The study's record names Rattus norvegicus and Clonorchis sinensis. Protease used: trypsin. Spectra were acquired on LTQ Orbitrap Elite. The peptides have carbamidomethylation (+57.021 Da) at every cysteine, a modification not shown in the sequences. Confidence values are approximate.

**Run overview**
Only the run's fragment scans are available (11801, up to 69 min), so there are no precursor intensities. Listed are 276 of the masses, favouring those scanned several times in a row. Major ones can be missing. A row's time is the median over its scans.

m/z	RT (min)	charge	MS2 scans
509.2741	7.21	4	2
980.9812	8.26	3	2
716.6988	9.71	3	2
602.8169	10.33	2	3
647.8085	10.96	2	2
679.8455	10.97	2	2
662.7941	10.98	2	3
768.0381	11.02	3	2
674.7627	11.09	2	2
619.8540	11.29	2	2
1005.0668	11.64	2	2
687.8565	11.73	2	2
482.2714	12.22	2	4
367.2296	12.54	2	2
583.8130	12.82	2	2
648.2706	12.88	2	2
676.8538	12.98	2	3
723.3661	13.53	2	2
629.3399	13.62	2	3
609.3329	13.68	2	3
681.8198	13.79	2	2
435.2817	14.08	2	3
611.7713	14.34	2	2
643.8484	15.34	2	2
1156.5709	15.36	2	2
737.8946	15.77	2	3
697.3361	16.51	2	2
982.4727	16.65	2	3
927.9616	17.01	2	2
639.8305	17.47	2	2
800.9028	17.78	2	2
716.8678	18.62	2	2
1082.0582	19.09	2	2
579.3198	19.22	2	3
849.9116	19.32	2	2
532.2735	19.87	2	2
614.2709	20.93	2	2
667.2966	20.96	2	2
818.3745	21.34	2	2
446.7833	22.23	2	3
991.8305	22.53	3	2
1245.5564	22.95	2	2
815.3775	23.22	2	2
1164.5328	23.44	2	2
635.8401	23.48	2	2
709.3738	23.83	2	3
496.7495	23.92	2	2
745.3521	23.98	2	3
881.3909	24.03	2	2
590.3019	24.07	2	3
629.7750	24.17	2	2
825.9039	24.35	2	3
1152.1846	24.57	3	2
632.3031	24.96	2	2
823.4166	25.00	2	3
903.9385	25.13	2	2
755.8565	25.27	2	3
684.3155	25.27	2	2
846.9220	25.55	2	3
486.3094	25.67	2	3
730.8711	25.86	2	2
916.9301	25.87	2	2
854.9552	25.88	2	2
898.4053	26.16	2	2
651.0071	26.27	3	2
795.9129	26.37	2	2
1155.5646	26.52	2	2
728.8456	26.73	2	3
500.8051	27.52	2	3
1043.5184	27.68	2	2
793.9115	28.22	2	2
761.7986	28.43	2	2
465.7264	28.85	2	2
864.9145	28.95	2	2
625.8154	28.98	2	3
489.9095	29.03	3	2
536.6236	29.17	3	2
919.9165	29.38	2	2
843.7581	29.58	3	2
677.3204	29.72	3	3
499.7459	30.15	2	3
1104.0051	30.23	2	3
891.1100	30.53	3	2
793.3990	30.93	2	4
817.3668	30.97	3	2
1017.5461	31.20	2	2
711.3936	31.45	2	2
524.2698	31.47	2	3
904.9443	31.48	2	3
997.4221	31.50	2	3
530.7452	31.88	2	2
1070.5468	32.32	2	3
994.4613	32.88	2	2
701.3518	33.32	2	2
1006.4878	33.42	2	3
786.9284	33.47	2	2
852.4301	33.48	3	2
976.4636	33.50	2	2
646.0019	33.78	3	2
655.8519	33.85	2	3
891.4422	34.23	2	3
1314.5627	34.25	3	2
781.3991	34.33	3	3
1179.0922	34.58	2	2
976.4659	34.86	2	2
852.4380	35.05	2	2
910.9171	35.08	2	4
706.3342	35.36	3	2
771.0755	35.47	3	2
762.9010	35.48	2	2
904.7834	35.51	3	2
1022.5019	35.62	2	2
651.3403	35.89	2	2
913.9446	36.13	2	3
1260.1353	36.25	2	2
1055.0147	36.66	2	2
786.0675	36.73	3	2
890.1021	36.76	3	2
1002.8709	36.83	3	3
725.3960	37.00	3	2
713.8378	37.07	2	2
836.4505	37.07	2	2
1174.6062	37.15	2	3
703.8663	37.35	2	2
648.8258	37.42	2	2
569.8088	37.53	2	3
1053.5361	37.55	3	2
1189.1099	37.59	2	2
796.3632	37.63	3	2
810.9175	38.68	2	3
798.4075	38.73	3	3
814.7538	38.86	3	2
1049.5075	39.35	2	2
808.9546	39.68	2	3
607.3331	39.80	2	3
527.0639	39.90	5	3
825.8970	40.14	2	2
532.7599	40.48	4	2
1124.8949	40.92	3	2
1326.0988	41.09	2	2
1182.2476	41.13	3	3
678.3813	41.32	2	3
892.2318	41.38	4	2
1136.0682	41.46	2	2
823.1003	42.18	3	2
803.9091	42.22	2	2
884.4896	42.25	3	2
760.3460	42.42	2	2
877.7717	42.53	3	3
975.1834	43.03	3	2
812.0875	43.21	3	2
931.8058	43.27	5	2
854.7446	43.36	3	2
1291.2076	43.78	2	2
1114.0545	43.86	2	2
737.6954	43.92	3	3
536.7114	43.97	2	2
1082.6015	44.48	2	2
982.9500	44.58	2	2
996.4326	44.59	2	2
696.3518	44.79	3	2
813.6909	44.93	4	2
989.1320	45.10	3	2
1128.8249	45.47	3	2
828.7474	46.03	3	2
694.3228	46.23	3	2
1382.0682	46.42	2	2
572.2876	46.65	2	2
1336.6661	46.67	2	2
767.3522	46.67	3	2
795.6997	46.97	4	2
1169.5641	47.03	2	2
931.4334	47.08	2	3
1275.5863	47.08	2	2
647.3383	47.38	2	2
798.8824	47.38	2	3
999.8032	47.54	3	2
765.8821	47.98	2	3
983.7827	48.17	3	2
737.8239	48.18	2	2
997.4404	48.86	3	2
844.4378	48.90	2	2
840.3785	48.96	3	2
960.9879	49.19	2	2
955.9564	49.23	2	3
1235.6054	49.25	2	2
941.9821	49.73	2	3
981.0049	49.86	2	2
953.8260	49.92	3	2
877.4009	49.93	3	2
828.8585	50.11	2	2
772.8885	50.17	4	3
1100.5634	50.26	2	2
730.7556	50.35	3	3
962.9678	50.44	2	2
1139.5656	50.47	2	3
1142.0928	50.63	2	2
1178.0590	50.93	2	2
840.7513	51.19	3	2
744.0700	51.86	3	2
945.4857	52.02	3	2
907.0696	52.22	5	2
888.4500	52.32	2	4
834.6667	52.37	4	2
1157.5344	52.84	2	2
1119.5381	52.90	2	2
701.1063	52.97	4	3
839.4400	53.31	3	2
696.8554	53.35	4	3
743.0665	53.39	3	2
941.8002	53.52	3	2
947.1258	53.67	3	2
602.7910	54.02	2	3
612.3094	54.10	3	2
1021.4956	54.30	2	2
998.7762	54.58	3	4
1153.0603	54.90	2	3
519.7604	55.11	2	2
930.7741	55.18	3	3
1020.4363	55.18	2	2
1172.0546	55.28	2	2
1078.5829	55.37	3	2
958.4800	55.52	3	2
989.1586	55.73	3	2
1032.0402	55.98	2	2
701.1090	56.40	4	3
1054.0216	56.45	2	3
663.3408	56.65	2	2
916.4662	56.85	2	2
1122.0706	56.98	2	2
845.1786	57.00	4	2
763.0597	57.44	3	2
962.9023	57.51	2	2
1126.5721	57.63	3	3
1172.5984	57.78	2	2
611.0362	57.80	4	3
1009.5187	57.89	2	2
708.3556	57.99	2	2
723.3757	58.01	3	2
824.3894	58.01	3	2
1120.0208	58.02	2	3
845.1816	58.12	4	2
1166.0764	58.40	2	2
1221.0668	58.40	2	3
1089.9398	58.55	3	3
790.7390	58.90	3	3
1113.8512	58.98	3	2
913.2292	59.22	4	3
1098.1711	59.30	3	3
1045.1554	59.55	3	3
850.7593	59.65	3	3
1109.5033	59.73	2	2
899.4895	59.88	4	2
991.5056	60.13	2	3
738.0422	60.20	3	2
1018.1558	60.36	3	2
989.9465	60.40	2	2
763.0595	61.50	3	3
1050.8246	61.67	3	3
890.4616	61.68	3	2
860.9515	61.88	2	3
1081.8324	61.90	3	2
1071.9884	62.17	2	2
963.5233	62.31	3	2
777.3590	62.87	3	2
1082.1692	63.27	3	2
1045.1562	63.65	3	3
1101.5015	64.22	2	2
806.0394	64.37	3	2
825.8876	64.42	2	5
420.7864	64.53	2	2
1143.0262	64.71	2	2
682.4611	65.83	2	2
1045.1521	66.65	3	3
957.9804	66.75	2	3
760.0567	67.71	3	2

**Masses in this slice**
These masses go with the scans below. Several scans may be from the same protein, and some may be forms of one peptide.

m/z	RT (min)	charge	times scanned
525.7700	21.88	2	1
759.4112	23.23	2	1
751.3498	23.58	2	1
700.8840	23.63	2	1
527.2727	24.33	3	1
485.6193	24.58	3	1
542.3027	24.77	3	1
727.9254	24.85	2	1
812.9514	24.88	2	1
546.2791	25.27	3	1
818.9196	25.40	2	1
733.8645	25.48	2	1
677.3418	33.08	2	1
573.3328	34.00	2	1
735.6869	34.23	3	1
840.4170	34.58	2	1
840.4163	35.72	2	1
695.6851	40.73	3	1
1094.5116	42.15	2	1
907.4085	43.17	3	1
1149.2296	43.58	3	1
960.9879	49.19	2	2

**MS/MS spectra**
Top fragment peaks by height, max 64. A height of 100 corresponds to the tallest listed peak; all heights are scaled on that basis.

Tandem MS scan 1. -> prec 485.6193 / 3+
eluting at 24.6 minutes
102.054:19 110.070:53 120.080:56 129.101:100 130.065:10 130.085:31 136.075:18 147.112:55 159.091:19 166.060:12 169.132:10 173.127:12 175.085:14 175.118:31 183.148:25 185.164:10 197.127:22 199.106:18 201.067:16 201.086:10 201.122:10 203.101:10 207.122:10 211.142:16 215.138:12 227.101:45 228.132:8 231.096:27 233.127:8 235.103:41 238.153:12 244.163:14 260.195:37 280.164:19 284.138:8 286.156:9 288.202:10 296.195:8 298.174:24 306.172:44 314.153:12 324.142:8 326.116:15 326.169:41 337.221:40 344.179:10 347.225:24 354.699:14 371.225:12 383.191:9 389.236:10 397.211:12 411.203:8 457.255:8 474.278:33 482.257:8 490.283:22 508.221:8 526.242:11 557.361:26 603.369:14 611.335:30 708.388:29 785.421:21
Ion assignments:
147.112 → y1 +K
260.195 → y2 +L
389.236 → y3 +E
490.283 → y4 +T
603.369 → y5 +I
129.101 → y1-H2O
130.085 → y1-NH3
371.225 → y3-H2O
211.142 → b2-NH3
474.278 → b9-H2O^2
102.054 → imm E
Putative IDs:
#1 VKPEVAEVITELK: 0.90
Source protein: Ig-like domain-containing protein (CSKR_107278, A0A8T1M2Y2)

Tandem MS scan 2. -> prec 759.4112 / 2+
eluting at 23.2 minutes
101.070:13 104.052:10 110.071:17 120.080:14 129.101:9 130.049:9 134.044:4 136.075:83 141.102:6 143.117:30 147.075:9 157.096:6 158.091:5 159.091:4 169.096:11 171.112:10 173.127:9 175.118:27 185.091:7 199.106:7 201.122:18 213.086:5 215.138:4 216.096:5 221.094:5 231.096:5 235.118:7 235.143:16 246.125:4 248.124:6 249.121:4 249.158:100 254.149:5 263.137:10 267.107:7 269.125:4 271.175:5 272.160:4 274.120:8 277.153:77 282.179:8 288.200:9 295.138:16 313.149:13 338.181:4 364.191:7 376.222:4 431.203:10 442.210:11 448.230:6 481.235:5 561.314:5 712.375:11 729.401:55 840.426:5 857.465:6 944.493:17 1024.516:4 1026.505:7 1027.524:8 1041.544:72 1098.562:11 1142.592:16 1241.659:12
Ion assignments:
175.118 → y1 +R
288.200 → y2 +L
448.230 → y3 +C
561.314 → y4 +L
729.401 → y6 +PA
857.465 → y7 +Q
944.493 → y8 +S
1041.544 → y9 +P
1142.592 → y10 +T
1241.659 → y11 +V
277.153 → b2 +IY
376.222 → b3 +V
158.091 → y1-NH3
271.175 → y2-NH3
431.203 → y3-NH3
712.375 → y6-NH3
840.426 → y7-NH3
1024.516 → y9-NH3
249.158 → a2
141.102 → internal PA-CO
157.096 → internal PS-CO
169.096 → internal PA
171.112 → internal TP-CO
173.127 → internal VT-CO
185.091 → internal PS
199.106 → internal TP
201.122 → internal VT
216.096 → internal SQ
235.143 → internal YV-CO
246.125 → internal LC-CO
263.137 → internal YV
274.120 → internal LC
282.179 → internal PAL
295.138 → internal PSQ-H2O
313.149 → internal PSQ
442.210 → internal PALC
481.235 → internal PSQPA
101.070 → imm Q
136.075 → imm Y
Putative IDs:
#1 IYVTPSQPALCLR: 0.99
Source protein: Ig-like domain-containing protein (CSKR_107278, A0A8T1M2Y2)

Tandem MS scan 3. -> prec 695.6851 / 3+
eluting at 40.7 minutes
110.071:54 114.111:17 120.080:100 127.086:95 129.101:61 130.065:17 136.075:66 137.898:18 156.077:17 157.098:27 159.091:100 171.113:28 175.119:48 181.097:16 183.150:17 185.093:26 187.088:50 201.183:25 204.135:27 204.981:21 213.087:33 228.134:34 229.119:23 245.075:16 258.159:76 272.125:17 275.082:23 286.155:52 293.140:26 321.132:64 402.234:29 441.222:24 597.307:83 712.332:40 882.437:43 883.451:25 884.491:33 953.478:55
Ion assignments:
175.119 → y1 +R
441.222 → y3 +HE
597.307 → y5 +GV
712.332 → y6 +D
882.437 → y8 +GL
953.478 → y9 +A
286.155 → b2 +VW
258.159 → a2
129.101 → internal GV-CO
157.098 → internal GV
171.113 → internal GI
228.134 → internal GIG
229.119 → internal LD
245.075 → internal DE
272.125 → internal GVD
110.071 → imm H
136.075 → imm Y
159.091 → imm W
Putative IDs:
#1 VWYGIGVDELAGLDGVHER: 0.90
Source protein: Regulator of microtubule dynamics protein 1 (CSKR_105347, A0A8T1MPV4)

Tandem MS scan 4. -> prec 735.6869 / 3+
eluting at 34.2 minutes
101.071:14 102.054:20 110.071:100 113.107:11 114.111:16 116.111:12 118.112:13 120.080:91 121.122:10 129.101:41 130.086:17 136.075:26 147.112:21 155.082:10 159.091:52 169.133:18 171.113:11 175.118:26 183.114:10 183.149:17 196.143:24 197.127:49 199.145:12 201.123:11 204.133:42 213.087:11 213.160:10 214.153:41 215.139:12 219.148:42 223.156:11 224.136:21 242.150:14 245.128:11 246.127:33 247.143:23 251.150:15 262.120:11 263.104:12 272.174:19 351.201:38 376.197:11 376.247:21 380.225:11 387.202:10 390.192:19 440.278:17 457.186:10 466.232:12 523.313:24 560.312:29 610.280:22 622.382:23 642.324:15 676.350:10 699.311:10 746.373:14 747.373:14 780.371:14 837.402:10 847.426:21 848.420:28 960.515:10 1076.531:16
Ion assignments:
147.112 → y1 +K
204.133 → y2 +G
351.201 → y3 +F
466.232 → y4 +D
610.280 → y6 +GS
837.402 → y9 +GGL
242.150 → b2 +QL
129.101 → y1-H2O
130.086 → y1-NH3
224.136 → b2-H2O
642.324 → b6-H2O
780.371 → b7-NH3
390.192 → b7-H2O^2
101.071 → a1
214.153 → a2
102.054 → imm E
110.071 → imm H
120.080 → imm F
Putative IDs:
#1 QLVDGFHLEAEEGGLGSDFGK: 0.90
Source protein: Ig-like domain-containing protein (CSKR_107278, A0A8T1M2Y2)

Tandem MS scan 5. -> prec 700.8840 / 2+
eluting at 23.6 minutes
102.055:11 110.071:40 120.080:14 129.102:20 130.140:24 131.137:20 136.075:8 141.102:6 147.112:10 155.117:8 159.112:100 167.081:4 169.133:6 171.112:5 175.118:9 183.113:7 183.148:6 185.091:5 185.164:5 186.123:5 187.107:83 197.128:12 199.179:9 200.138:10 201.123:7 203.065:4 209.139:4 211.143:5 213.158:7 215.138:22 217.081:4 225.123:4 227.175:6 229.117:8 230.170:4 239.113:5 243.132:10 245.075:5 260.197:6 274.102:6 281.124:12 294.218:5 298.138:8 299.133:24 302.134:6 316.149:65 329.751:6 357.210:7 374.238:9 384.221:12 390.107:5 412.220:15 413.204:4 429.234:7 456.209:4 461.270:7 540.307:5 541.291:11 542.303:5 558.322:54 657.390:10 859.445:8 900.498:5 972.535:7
Ion assignments:
147.112 → y1 +K
260.197 → y2 +L
374.238 → y3 +N
461.270 → y4 +S
558.322 → y5 +P
657.390 → y6 +V
859.445 → y8 +SD
972.535 → y9 +I
187.107 → b2 +SV
316.149 → b3 +E
429.234 → b4 +I
129.102 → y1-H2O
357.210 → y3-NH3
540.307 → y5-H2O
541.291 → y5-NH3
298.138 → b3-H2O
159.112 → a2
167.081 → internal PS-H2O
169.133 → internal VP-CO
183.113 → internal IS-H2O
185.091 → internal PS
197.128 → internal VP
199.179 → internal II-CO
201.123 → internal IS
203.065 → internal SD
215.138 → internal EI-CO
225.123 → internal EI-H2O
227.175 → internal II
229.117 → internal VE
243.132 → internal EI
281.124 → internal PSN-H2O
299.133 → internal PSN
302.134 → internal SDV
412.220 → internal PSNL
102.055 → imm E
Putative IDs:
#1 SVEIISDVPSNLK: 0.99
Source protein: Ig-like domain-containing protein (CSKR_107278, A0A8T1M2Y2)

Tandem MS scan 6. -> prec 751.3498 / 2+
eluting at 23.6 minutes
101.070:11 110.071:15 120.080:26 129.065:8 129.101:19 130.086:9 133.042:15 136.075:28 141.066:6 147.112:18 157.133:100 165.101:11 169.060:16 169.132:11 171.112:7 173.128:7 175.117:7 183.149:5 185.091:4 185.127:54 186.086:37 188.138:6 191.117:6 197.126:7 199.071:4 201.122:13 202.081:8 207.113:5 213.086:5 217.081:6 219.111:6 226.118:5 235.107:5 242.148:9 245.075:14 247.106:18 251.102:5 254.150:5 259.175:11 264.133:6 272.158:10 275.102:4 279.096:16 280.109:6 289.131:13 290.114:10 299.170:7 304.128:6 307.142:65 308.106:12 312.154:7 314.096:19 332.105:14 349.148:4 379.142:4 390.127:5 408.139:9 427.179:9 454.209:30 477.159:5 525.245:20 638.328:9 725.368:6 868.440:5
Ion assignments:
147.112 → y1 +K
307.142 → y2 +C
454.209 → y3 +F
525.245 → y4 +A
638.328 → y5 +L
185.127 → b2 +AL
242.148 → b3 +G
129.101 → y1-H2O
130.086 → y1-NH3
289.131 → y2-H2O
290.114 → y2-NH3
157.133 → a2
171.112 → internal LG
173.128 → internal SL-CO
186.086 → internal GQ
191.117 → internal AF-CO
199.071 → internal ES-H2O
201.122 → internal SL
217.081 → internal ES
219.111 → internal AF
245.075 → internal DE
251.102 → internal YD-CO
254.150 → internal SLA-H2O
272.158 → internal SLA
279.096 → internal YD
280.109 → internal FC-CO
299.170 → internal LGQ
308.106 → internal FC
314.096 → internal DES-H2O
332.105 → internal DES
349.148 → internal GQY
379.142 → internal AFC
390.127 → internal YDE-H2O
408.139 → internal YDE
101.070 → imm Q
120.080 → imm F
133.042 → imm C(cam)
136.075 → imm Y
Putative IDs:
#1 ALGQYDESLAFCK: 0.99
Source protein: Regulator of microtubule dynamics protein 1 (CSKR_105347, A0A8T1MPV4)

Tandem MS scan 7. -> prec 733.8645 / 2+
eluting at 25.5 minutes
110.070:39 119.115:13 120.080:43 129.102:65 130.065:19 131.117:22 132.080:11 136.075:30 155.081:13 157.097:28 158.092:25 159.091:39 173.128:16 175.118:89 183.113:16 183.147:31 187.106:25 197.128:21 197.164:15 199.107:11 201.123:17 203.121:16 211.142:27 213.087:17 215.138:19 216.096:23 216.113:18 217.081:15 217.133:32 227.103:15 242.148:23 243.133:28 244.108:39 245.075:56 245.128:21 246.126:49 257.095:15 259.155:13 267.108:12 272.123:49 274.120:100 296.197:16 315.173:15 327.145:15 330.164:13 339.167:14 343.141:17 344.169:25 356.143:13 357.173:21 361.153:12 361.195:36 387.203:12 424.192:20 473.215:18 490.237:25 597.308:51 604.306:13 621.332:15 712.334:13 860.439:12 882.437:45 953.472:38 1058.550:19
Relative to scan 3, the neutral mass is about 618.32 Da lighter. Recurring here: that scan's y1, y5, y6, y8 and y9.
Ion assignments:
175.118 → y1 +R
597.308 → y5
712.334 → y6 +D
882.437 → y8 +GL
953.472 → y9 +A
157.097 → b2 +GV
272.123 → b3 +D
158.092 → y1-NH3
424.192 → y3-NH3
129.102 → a2
242.148 → internal LAG
357.173 → internal AGLD
110.070 → imm H
Putative IDs:
#1 GVDELAGLDGVHER: 0.99
Source protein: Regulator of microtubule dynamics protein 1 (CSKR_105347, A0A8T1MPV4)

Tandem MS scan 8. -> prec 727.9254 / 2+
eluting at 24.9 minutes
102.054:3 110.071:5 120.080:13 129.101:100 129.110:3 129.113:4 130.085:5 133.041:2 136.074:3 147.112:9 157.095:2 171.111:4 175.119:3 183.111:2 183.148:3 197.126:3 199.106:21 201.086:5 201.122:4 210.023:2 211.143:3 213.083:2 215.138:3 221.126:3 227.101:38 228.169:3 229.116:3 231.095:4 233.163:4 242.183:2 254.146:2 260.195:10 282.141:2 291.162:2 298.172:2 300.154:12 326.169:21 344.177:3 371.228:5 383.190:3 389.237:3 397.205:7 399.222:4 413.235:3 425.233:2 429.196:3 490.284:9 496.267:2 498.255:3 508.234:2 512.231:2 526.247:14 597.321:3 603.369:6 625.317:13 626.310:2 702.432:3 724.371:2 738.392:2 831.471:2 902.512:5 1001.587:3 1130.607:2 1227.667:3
Same neutral mass as scan 1, at another charge and at about the same time. Shared peaks include scan 1's y1, y2, y3, y4 and y5.
Ion assignments:
147.112 → y1 +K
260.195 → y2 +L
389.237 → y3 +E
490.284 → y4 +T
603.369 → y5 +I
702.432 → y6 +V
831.471 → y7 +E
902.512 → y8 +A
1001.587 → y9 +V
1227.667 → y11 +PE
228.169 → b2 +VK
129.101 → y1-H2O
130.085 → y1-NH3
242.183 → y2-H2O
371.228 → y3-H2O
211.143 → b2-NH3
102.054 → imm E
Putative IDs:
#1 VKPEVAEVITELK: 0.99
Source protein: Ig-like domain-containing protein (CSKR_107278, A0A8T1M2Y2)

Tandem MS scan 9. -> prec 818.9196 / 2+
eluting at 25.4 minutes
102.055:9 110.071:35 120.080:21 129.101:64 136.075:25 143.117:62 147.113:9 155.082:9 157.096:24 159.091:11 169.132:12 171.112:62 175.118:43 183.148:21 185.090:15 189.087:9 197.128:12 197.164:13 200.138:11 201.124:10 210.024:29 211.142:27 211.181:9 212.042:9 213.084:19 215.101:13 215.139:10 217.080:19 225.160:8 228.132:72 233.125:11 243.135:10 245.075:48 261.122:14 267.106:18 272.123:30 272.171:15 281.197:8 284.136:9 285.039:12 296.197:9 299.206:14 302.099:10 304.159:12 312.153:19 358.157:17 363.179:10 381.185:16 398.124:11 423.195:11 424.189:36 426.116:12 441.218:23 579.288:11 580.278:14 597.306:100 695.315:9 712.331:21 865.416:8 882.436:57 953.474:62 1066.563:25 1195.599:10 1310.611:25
Compared with scan 7, the neutral mass is about 170.11 Da heavier. Shared peaks include that scan's y1, y5, y6, y8 and y9.
Ion assignments:
175.118 → y1 +R
304.159 → y2 +E
441.218 → y3 +H
597.306 → y5 +GV
712.331 → y6 +D
882.436 → y8 +GL
953.474 → y9 +A
1066.563 → y10 +L
1195.599 → y11 +E
171.112 → b2 +GI
228.132 → b3 +G
424.189 → y3-NH3
580.278 → y5-NH3
865.416 → y8-NH3
143.117 → a2
200.138 → a3
129.101 → internal GV-CO
157.096 → internal GV
215.101 → internal VD
215.139 → internal EL-CO
217.080 → internal DE-CO
243.135 → internal EL
245.075 → internal DE
267.106 → internal HE
272.123 → internal GVD
358.157 → internal DEL
423.195 → internal GVHE
102.055 → imm E
110.071 → imm H
Putative IDs:
#1 GIGVDELAGLDGVHER: 0.99
Source protein: Regulator of microtubule dynamics protein 1 (CSKR_105347, A0A8T1MPV4)

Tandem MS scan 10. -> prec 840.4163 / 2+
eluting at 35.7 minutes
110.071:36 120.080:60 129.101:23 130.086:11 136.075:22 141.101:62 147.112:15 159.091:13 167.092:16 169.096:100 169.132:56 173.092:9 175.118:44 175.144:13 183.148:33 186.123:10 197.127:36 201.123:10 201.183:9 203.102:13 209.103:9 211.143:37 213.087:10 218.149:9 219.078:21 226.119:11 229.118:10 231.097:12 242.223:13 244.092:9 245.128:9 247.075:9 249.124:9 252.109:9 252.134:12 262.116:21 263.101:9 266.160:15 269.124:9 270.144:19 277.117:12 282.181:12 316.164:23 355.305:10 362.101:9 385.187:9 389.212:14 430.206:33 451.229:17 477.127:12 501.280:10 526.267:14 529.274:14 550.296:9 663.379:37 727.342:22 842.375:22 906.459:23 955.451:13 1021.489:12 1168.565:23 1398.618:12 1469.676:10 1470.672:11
Ion assignments:
175.118 → y1 +R
451.229 → y3 +FE
550.296 → y4 +V
663.379 → y5 +L
906.459 → y7 +QD
1021.489 → y8 +D
1168.565 → y9 +F
1469.676 → y12 +ATE
211.143 → b2 +LP
282.181 → b3 +A
183.148 → a2
252.134 → internal PAT-H2O
270.144 → internal PAT
120.080 → imm F
1470.672 → y12 M+1
Putative IDs:
#1 LPATEFDQDLVFER: 0.99
Source protein: Ig-like domain-containing protein (CSKR_107278, A0A8T1M2Y2)

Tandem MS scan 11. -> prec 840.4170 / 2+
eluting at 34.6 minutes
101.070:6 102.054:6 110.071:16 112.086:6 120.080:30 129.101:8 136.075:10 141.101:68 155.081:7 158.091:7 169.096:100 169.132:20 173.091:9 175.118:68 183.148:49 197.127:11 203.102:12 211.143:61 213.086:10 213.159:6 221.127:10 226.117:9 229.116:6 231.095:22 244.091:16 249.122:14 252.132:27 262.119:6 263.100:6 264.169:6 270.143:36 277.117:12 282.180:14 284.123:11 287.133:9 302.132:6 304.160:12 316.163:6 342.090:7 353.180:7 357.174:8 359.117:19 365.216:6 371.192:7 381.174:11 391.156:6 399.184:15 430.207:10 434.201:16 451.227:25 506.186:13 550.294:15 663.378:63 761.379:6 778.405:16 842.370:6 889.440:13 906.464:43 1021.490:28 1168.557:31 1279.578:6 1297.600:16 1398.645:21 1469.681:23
The same precursor as scan 10. The peaks in common include that scan's y1, y3, y4, y5, y7, y8, y9 and y12.
Ion assignments:
175.118 → y1 +R
304.160 → y2 +E
451.227 → y3 +F
550.294 → y4 +V
663.378 → y5 +L
778.405 → y6 +D
906.464 → y7 +Q
1021.490 → y8 +D
1168.557 → y9 +F
1297.600 → y10 +E
1398.645 → y11 +T
1469.681 → y12 +A
211.143 → b2 +LP
282.180 → b3 +A
158.091 → y1-NH3
287.133 → y2-NH3
434.201 → y3-NH3
761.379 → y6-NH3
889.440 → y7-NH3
1279.578 → y10-H2O
264.169 → b3-H2O
365.216 → b4-H2O
183.148 → a2
141.101 → internal PA-CO
155.081 → internal AT-H2O
169.096 → internal PA
173.091 → internal AT
203.102 → internal TE-CO
213.086 → internal TE-H2O
213.159 → internal LV
229.116 → internal DL
231.095 → internal TE
244.091 → internal DQ
249.122 → internal EF-CO
252.132 → internal PAT-H2O
263.100 → internal FD
270.143 → internal PAT
277.117 → internal EF
284.123 → internal ATE-H2O
302.132 → internal ATE
357.174 → internal QDL
359.117 → internal DQD
391.156 → internal FDQ
399.184 → internal PATE
506.186 → internal FDQD
101.070 → imm Q
102.054 → imm E
112.086 → imm R-NH3
120.080 → imm F
Putative IDs:
#1 LPATEFDQDLVFER: 0.99
Source protein: Ig-like domain-containing protein (CSKR_107278, A0A8T1M2Y2)

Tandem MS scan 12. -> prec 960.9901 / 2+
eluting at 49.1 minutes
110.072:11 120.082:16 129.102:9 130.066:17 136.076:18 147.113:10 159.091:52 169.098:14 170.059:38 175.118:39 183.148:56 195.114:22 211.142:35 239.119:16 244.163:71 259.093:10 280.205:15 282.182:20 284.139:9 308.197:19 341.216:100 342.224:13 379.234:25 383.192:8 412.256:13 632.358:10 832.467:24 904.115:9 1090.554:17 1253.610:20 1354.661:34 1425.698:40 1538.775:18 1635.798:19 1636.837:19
Ion assignments:
175.118 → y1 +R
632.358 → y5
832.467 → y7 +SL
1090.554 → y9 +EE
1253.610 → y10 +Y
1354.661 → y11 +T
1425.698 → y12 +A
1538.775 → y13 +I
383.192 → b4
282.182 → internal PIA
308.197 → internal PPI
379.234 → internal PPIA
136.076 → imm Y
Putative IDs:
#1 TSPPIATYEESLACLLR: 0.99
Source protein: Regulator of microtubule dynamics protein 1 (CSKR_105347, A0A8T1MPV4)

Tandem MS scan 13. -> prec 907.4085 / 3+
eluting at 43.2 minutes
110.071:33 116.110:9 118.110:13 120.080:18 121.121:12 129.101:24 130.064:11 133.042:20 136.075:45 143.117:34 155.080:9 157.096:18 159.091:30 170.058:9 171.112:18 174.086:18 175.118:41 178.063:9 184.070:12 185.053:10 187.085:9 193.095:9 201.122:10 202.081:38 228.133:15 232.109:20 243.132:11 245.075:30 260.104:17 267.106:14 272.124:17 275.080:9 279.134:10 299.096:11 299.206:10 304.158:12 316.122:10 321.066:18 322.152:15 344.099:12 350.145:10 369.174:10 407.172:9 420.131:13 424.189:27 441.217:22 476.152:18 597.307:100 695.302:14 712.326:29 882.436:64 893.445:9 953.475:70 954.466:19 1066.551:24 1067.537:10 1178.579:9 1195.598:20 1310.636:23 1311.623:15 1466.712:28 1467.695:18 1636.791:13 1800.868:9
Compared with scan 3, this peptide measures about 635.17 Da heavier. Recurring here: that scan's y1, y3, y5, y6, y8 and y9.
Ion assignments:
175.118 → y1 +R
304.158 → y2 +E
441.217 → y3 +H
597.307 → y5 +GV
712.326 → y6 +D
882.436 → y8 +GL
953.475 → y9 +A
1066.551 → y10 +L
1195.598 → y11 +E
1310.636 → y12 +D
1466.712 → y14 +GV
202.081 → b2 +NS
316.122 → b3 +N
476.152 → b4 +C
424.189 → y3-NH3
695.302 → y6-NH3
1178.579 → y11-NH3
184.070 → b2-H2O
185.053 → b2-NH3
299.096 → b3-NH3
174.086 → a2
129.101 → internal GV-CO
143.117 → internal GI-CO
157.096 → internal GV
171.112 → internal GI
228.133 → internal GIG
232.109 → internal CV-CO
243.132 → internal EL
245.075 → internal DE
260.104 → internal CV
267.106 → internal HE
272.124 → internal GVD
275.080 → internal NC
321.066 → internal CC
322.152 → internal WY-CO
350.145 → internal WY
407.172 → internal WYG
420.131 → internal CCV
110.071 → imm H
133.042 → imm C(cam)
136.075 → imm Y
159.091 → imm W
Putative IDs:
#1 NSNCCVWYGIGVDELAGLDGVHER: 0.99
Source protein: Regulator of microtubule dynamics protein 1 (CSKR_105347, A0A8T1MPV4)

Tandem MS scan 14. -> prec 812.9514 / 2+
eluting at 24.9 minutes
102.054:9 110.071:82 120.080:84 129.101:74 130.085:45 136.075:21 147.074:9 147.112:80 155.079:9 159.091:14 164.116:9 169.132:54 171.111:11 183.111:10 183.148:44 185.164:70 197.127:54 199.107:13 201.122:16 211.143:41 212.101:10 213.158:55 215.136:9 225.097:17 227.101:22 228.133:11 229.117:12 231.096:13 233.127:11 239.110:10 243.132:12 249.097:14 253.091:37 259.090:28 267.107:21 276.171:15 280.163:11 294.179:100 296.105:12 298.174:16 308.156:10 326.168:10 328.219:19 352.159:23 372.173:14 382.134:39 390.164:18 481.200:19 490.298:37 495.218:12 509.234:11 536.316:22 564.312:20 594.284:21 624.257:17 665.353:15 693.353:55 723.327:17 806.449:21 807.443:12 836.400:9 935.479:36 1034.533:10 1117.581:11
Ion assignments:
147.112 → y1 +K
294.179 → y2 +F
490.298 → y4 +PV
213.158 → b2 +VL
564.312 → b5 +VDH
693.353 → b6 +E
935.479 → b8 +IE
129.101 → y1-H2O
130.085 → y1-NH3
276.171 → y2-H2O
1117.581 → b10-H2O
185.164 → a2
536.316 → a5
665.353 → a6
169.132 → internal PV-CO
171.111 → internal TP-CO
183.111 → internal VT-H2O
197.127 → internal PV
199.107 → internal TP
201.122 → internal VT
215.136 → internal EI-CO
225.097 → internal DH-CO
229.117 → internal EV
239.110 → internal HE-CO
243.132 → internal EI
249.097 → internal HE-H2O
253.091 → internal DH
267.107 → internal HE
280.163 → internal VTP-H2O
298.174 → internal VTP
352.159 → internal VDH
372.173 → internal EIE
382.134 → internal DHE
481.200 → internal VDHE
495.218 → internal DHEI
509.234 → internal HEIE
102.054 → imm E
110.071 → imm H
120.080 → imm F
Putative IDs:
#1 VLVDHEIEVTPVFK: 0.99
Source protein: Ig-like domain-containing protein (CSKR_107278, A0A8T1M2Y2)

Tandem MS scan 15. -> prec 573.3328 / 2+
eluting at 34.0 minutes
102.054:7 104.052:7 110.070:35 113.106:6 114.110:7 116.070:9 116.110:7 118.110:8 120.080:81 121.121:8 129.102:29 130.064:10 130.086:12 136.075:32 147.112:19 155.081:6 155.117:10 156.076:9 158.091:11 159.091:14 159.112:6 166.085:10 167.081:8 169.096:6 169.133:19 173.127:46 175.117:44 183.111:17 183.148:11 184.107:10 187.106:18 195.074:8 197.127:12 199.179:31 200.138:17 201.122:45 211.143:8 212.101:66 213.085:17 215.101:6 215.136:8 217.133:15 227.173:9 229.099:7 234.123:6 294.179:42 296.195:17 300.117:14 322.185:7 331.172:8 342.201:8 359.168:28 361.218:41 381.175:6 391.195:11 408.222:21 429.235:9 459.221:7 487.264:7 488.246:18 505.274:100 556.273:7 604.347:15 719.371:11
Ion assignments:
147.112 → y1 +K
294.179 → y2 +F
408.222 → y3 +N
505.274 → y4 +P
604.347 → y5 +V
719.371 → y6 +D
201.122 → b2 +LS
129.102 → y1-H2O
130.086 → y1-NH3
391.195 → y3-NH3
487.264 → y4-H2O
488.246 → y4-NH3
183.111 → b2-H2O
296.195 → b3-H2O
173.127 → a2
342.201 → internal LID
359.168 → internal PNF
429.235 → internal SLID
120.080 → imm F
Putative IDs:
#1 LSLIDVPNFK: 0.99
Source protein: Ig-like domain-containing protein (CSKR_107278, A0A8T1M2Y2)

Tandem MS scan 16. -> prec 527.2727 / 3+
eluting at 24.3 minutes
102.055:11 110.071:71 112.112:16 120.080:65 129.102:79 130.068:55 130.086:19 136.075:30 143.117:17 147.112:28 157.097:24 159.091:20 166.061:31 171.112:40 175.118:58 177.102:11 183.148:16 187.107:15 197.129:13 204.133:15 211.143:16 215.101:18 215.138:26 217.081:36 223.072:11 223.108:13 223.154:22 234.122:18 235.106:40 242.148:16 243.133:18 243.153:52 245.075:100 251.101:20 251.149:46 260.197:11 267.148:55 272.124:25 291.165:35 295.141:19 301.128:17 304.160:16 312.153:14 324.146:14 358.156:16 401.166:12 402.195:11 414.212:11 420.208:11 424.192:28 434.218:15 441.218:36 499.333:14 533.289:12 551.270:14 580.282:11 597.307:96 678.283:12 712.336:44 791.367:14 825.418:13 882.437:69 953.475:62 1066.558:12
Against scan 9, this peptide measures about 57.03 Da lighter. Shared peaks include scan 9's y1, y2, y3, y5, y6, y8, y9 and y10.
Ion assignments:
175.118 → y1 +R
304.160 → y2 +E
441.218 → y3 +H
597.307 → y5 +GV
712.336 → y6 +D
825.418 → y7 +L
882.437 → y8 +G
953.475 → y9 +A
1066.558 → y10 +L
171.112 → b2 +IG
424.192 → y3-NH3
580.282 → y5-NH3
143.117 → a2
242.148 → internal LAG
272.124 → internal GVD
358.156 → internal DEL
401.166 → internal GVDE
102.055 → imm E
110.071 → imm H
Putative IDs:
#1 IGVDELAGLDGVHER: 0.99
Source protein: Regulator of microtubule dynamics protein 1 (CSKR_105347, A0A8T1MPV4)

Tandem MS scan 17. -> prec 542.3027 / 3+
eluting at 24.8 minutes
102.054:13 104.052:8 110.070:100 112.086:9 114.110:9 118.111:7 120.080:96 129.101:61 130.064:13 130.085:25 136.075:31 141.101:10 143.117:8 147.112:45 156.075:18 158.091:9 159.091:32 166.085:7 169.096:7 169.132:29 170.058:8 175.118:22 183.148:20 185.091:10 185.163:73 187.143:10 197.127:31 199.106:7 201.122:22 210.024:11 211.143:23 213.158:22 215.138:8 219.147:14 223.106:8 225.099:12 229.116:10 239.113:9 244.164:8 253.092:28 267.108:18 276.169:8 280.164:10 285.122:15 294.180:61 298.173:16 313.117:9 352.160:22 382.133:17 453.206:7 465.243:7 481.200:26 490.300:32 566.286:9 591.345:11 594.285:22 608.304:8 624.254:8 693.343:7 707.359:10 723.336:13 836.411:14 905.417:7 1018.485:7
The same neutral mass as scan 14, at another charge and at about the same time. Shared peaks include scan 14's b2, y1, y2 and y4.
Ion assignments:
147.112 → y1 +K
294.180 → y2 +F
197.127 → y3^2 +V
490.300 → y4 +P
591.345 → y5 +T
213.158 → b2 +VL
129.101 → y1-H2O
130.085 → y1-NH3
276.169 → y2-H2O
185.163 → a2
199.106 → internal TP
201.122 → internal VT
225.099 → internal DH-CO
229.116 → internal EV
239.113 → internal HE-CO
253.092 → internal DH
267.108 → internal HE
280.164 → internal VTP-H2O
298.173 → internal VTP
352.160 → internal VDH
382.133 → internal DHE
465.243 → internal LVDH
481.200 → internal VDHE
102.054 → imm E
110.070 → imm H
120.080 → imm F
Putative IDs:
#1 VLVDHEIEVTPVFK: 0.99
Source protein: Ig-like domain-containing protein (CSKR_107278, A0A8T1M2Y2)

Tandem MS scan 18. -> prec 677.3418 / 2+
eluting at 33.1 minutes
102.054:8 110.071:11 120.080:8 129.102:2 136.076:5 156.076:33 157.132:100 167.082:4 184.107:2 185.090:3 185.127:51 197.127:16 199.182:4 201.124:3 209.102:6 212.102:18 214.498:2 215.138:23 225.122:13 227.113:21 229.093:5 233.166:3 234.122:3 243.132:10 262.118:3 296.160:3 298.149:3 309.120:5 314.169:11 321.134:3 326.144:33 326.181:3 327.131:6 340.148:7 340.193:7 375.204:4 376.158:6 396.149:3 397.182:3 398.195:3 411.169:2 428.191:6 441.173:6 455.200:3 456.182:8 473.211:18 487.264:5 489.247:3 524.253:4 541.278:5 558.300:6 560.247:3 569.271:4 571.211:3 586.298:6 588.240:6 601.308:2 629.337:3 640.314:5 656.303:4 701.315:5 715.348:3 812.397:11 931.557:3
Ion assignments:
156.076 → y1 +H
227.113 → y2 +A
340.193 → y3 +L
487.264 → y4 +F
601.308 → y5 +N
715.348 → y6 +N
812.397 → y7 +P
185.127 → b2 +AI
314.169 → b3 +E
209.102 → y2-H2O
296.160 → b3-H2O
157.132 → a2
184.107 → internal PN-CO
212.102 → internal PN
215.138 → internal IE-CO
225.122 → internal IE-H2O
229.093 → internal NN
234.122 → internal NF-CO
243.132 → internal IE
262.118 → internal NF
326.144 → internal PNN
376.158 → internal NNF
441.173 → internal DPNN
473.211 → internal PNNF
586.298 → internal PNNFL
102.054 → imm E
110.071 → imm H
120.080 → imm F
Putative IDs:
#1 AIELDPNNFLAH: 0.99
Source protein: Regulator of microtubule dynamics protein 1 (CSKR_105347, A0A8T1MPV4)

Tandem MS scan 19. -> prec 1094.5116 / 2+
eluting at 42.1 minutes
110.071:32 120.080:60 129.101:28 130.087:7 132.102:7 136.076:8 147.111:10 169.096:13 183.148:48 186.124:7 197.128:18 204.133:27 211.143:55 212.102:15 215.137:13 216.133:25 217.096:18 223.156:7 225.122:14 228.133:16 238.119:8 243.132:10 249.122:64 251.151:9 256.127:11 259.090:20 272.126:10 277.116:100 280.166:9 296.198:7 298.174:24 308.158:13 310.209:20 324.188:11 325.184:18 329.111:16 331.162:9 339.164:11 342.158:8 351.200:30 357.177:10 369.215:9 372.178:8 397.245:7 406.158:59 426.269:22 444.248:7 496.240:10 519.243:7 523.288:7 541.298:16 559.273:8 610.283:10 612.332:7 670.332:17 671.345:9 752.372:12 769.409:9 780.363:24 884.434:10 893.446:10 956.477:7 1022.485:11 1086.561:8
Relative to scan 4, this peptide measures about 17.03 Da lighter. The peaks in common include scan 4's y1, y2, y3 and y6. Shifted by that mass: scan 4's b2 to 225.122.
Ion assignments:
147.111 → y1 +K
204.133 → y2 +G
351.200 → y3 +F
610.283 → y6 +GSD
225.122 → b2 +[Gln->pyro-Glu]-QL
324.188 → b3 +V
496.240 → b5 +DG
780.363 → b7 +FH
893.446 → b8 +L
1022.485 → b9 +E
129.101 → y1-H2O
130.087 → y1-NH3
186.124 → y2-H2O
197.128 → a2
296.198 → a3
752.372 → a7
228.133 → internal GGL
357.177 → internal EGGL
110.071 → imm H
120.080 → imm F
Putative IDs:
#1 [Gln->pyro-Glu]-QLVDGFHLEAEEGGLGSDFGK: 0.99
Source protein: Ig-like domain-containing protein (CSKR_107278, A0A8T1M2Y2)

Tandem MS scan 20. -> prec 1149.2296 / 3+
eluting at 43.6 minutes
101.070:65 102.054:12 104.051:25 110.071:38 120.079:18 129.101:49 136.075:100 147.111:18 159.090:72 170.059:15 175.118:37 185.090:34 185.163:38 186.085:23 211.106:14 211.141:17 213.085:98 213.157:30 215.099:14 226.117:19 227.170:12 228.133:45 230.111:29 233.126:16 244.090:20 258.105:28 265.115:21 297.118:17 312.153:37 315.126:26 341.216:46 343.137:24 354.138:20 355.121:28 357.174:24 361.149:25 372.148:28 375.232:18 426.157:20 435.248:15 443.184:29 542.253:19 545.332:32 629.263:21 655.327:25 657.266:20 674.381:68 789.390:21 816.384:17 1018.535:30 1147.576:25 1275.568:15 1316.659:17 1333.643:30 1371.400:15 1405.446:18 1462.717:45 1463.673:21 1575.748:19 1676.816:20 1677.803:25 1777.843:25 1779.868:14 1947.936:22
Ion assignments:
175.118 → y1 +R
375.232 → y3 +TV
545.332 → y5 +AV
674.381 → y6 +E
789.390 → y7 +D
1018.535 → y9 +TK
1147.576 → y10 +E
1333.643 → y11 +W
1462.717 → y12 +E
1676.816 → y14 +TI
1777.843 → y15 +T
213.157 → b2 +IV
341.216 → b3 +Q
655.327 → b6 +ENA
1316.659 → y11-NH3
185.163 → a2
297.118 → internal ENA-H2O
312.153 → internal PDV
315.126 → internal ENA
354.138 → internal QEN-H2O
357.174 → internal VQE
372.148 → internal QEN
443.184 → internal QENA
657.266 → internal PDVTDE
101.070 → imm Q
102.054 → imm E
159.090 → imm W
Putative IDs:
#1 IVQENAWPDVTDEGLTTIEWETKDEAVTVR via the M+1 peak: 0.90
Source protein: Ig-like domain-containing protein (CSKR_107278, A0A8T1M2Y2)

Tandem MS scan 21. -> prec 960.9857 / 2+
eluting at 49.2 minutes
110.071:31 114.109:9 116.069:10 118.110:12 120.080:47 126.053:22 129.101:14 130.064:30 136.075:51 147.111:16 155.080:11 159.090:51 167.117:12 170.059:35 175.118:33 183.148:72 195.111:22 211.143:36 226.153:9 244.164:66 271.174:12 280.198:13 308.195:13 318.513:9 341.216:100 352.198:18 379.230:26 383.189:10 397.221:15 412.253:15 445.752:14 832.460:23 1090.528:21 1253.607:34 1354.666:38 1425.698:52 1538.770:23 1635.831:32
Same precursor as scan 12 and at about the same time. The peaks in common include that scan's b4, y1, y7, y10, y11, y12 and y13.
Ion assignments:
175.118 → y1 +R
832.460 → y7
1090.528 → y9 +EE
1253.607 → y10 +Y
1354.666 → y11 +T
1425.698 → y12 +A
1538.770 → y13 +I
1635.831 → y14 +P
383.189 → b4
271.174 → y2-NH3
308.195 → internal PPI
379.230 → internal PPIA
136.075 → imm Y
Putative IDs:
#1 TSPPIATYEESLACLLR: 0.90
Source protein: Regulator of microtubule dynamics protein 1 (CSKR_105347, A0A8T1MPV4)

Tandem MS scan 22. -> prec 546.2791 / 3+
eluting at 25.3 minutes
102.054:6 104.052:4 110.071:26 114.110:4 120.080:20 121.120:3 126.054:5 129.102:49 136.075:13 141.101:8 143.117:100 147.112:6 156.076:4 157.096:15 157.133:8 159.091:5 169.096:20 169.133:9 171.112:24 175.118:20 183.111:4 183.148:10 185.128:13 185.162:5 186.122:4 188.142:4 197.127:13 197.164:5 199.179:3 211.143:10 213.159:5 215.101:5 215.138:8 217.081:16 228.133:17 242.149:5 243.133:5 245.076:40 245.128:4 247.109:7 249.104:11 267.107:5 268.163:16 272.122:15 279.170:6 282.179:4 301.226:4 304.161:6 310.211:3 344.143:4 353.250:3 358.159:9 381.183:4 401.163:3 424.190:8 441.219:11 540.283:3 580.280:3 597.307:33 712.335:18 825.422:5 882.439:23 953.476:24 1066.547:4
Same neutral mass as scan 9, in a different charge state and at about the same time. Recurring here: scan 9's b3, y1, y2, y3, y5, y6, y8 and y9.
Ion assignments:
175.118 → y1 +R
304.161 → y2 +E
441.219 → y3 +H
540.283 → y4 +V
597.307 → y5 +G
712.335 → y6 +D
825.422 → y7 +L
882.439 → y8 +G
953.476 → y9 +A
171.112 → b2 +GI
228.133 → b3 +G
424.190 → y3-NH3
580.280 → y5-NH3
143.117 → a2
129.102 → internal GV-CO
157.096 → internal GV
157.133 → internal LA-CO
185.128 → internal LA
215.101 → internal VD
215.138 → internal EL-CO
217.081 → internal DE-CO
242.149 → internal LAG
243.133 → internal EL
245.076 → internal DE
267.107 → internal HE
272.122 → internal GVD
344.143 → internal VDE
358.159 → internal DEL
401.163 → internal GVDE
102.054 → imm E
110.071 → imm H
Putative IDs:
#1 GIGVDELAGLDGVHER: 0.99
Source protein: Regulator of microtubule dynamics protein 1 (CSKR_105347, A0A8T1MPV4)

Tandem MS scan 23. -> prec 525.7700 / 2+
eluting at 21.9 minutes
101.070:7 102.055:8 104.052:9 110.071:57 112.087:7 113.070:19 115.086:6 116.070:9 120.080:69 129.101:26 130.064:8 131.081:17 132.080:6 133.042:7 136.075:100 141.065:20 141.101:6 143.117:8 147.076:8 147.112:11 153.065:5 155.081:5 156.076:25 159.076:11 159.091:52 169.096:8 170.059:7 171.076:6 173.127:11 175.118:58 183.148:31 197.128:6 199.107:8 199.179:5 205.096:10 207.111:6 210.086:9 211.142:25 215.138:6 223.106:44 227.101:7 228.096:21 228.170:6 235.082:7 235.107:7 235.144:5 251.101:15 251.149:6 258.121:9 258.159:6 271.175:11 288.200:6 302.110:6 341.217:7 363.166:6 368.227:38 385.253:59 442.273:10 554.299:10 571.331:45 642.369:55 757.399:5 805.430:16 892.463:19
Ion assignments:
175.118 → y1 +R
288.200 → y2 +I
385.253 → y3 +P
571.331 → y4 +W
642.369 → y5 +A
805.430 → y6 +Y
892.463 → y7 +S
159.076 → b2 +GT
271.175 → y2-NH3
368.227 → y3-NH3
141.065 → b2-H2O
228.096 → b3-H2O
131.081 → a2
183.148 → internal PI-CO
207.111 → internal YA-CO
211.142 → internal PI
223.106 → internal SY-CO
235.107 → internal YA
251.101 → internal SY
258.121 → internal AW
112.087 → imm R-NH3
136.075 → imm Y
159.091 → imm W
Putative IDs:
#1 GTSYAWPIR: 0.99
Source protein: Ig-like domain-containing protein (CSKR_107278, A0A8T1M2Y2)

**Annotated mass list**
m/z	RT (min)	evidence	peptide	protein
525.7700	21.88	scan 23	GTSYAWPIR	Ig-like domain-containing protein (A0A8T1M2Y2)
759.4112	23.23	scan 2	IYVTPSQPALCLR	Ig-like domain-containing protein (A0A8T1M2Y2)
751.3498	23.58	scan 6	ALGQYDESLAFCK	Regulator of microtubule dynamics protein 1 (A0A8T1MPV4)
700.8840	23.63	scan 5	SVEIISDVPSNLK	Ig-like domain-containing protein (A0A8T1M2Y2)
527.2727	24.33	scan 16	IGVDELAGLDGVHER	Regulator of microtubule dynamics protein 1 (A0A8T1MPV4)
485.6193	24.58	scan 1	VKPEVAEVITELK	Ig-like domain-containing protein (A0A8T1M2Y2)
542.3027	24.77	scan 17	VLVDHEIEVTPVFK	Ig-like domain-containing protein (A0A8T1M2Y2)
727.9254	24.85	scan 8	VKPEVAEVITELK	Ig-like domain-containing protein (A0A8T1M2Y2)
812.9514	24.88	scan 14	VLVDHEIEVTPVFK	Ig-like domain-containing protein (A0A8T1M2Y2)
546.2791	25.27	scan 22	GIGVDELAGLDGVHER	Regulator of microtubule dynamics protein 1 (A0A8T1MPV4)
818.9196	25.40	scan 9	GIGVDELAGLDGVHER	Regulator of microtubule dynamics protein 1 (A0A8T1MPV4)
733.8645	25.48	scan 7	GVDELAGLDGVHER	Regulator of microtubule dynamics protein 1 (A0A8T1MPV4)
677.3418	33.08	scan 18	AIELDPNNFLAH	Regulator of microtubule dynamics protein 1 (A0A8T1MPV4)
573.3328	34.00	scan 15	LSLIDVPNFK	Ig-like domain-containing protein (A0A8T1M2Y2)
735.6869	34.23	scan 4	QLVDGFHLEAEEGGLGSDFGK	Ig-like domain-containing protein (A0A8T1M2Y2)
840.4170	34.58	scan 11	LPATEFDQDLVFER	Ig-like domain-containing protein (A0A8T1M2Y2)
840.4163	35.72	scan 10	LPATEFDQDLVFER	Ig-like domain-containing protein (A0A8T1M2Y2)
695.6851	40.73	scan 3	VWYGIGVDELAGLDGVHER	Regulator of microtubule dynamics protein 1 (A0A8T1MPV4)
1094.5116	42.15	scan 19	[Gln->pyro-Glu]-QLVDGFHLEAEEGGLGSDFGK	Ig-like domain-containing protein (A0A8T1M2Y2)
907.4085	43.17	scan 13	NSNCCVWYGIGVDELAGLDGVHER	Regulator of microtubule dynamics protein 1 (A0A8T1MPV4)
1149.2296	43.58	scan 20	IVQENAWPDVTDEGLTTIEWETKDEAVTVR via the M+1 peak	Ig-like domain-containing protein (A0A8T1M2Y2)
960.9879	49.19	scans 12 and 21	TSPPIATYEESLACLLR	Regulator of microtubule dynamics protein 1 (A0A8T1MPV4)

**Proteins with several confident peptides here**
- Scans 1, 2, 4, 5, 8, 10, 11, 14, 15, 17, 19, 20 and 23: 9 peptides of Ig-like domain-containing protein (CSKR_107278, A0A8T1M2Y2). These scans cover residues 78-90, 391-403, 447-460, 533-541, 545-574, 885-894, 897-910, 949-961 and 984-1004 of its 1591 residues.
- Scans 3, 6, 7, 9, 12, 13, 16, 18, 21 and 22: 8 peptides of Regulator of microtubule dynamics protein 1 (CSKR_105347, A0A8T1MPV4). These scans cover residues 81-104, 118-129, 155-171 and 193-205 of its 231 residues.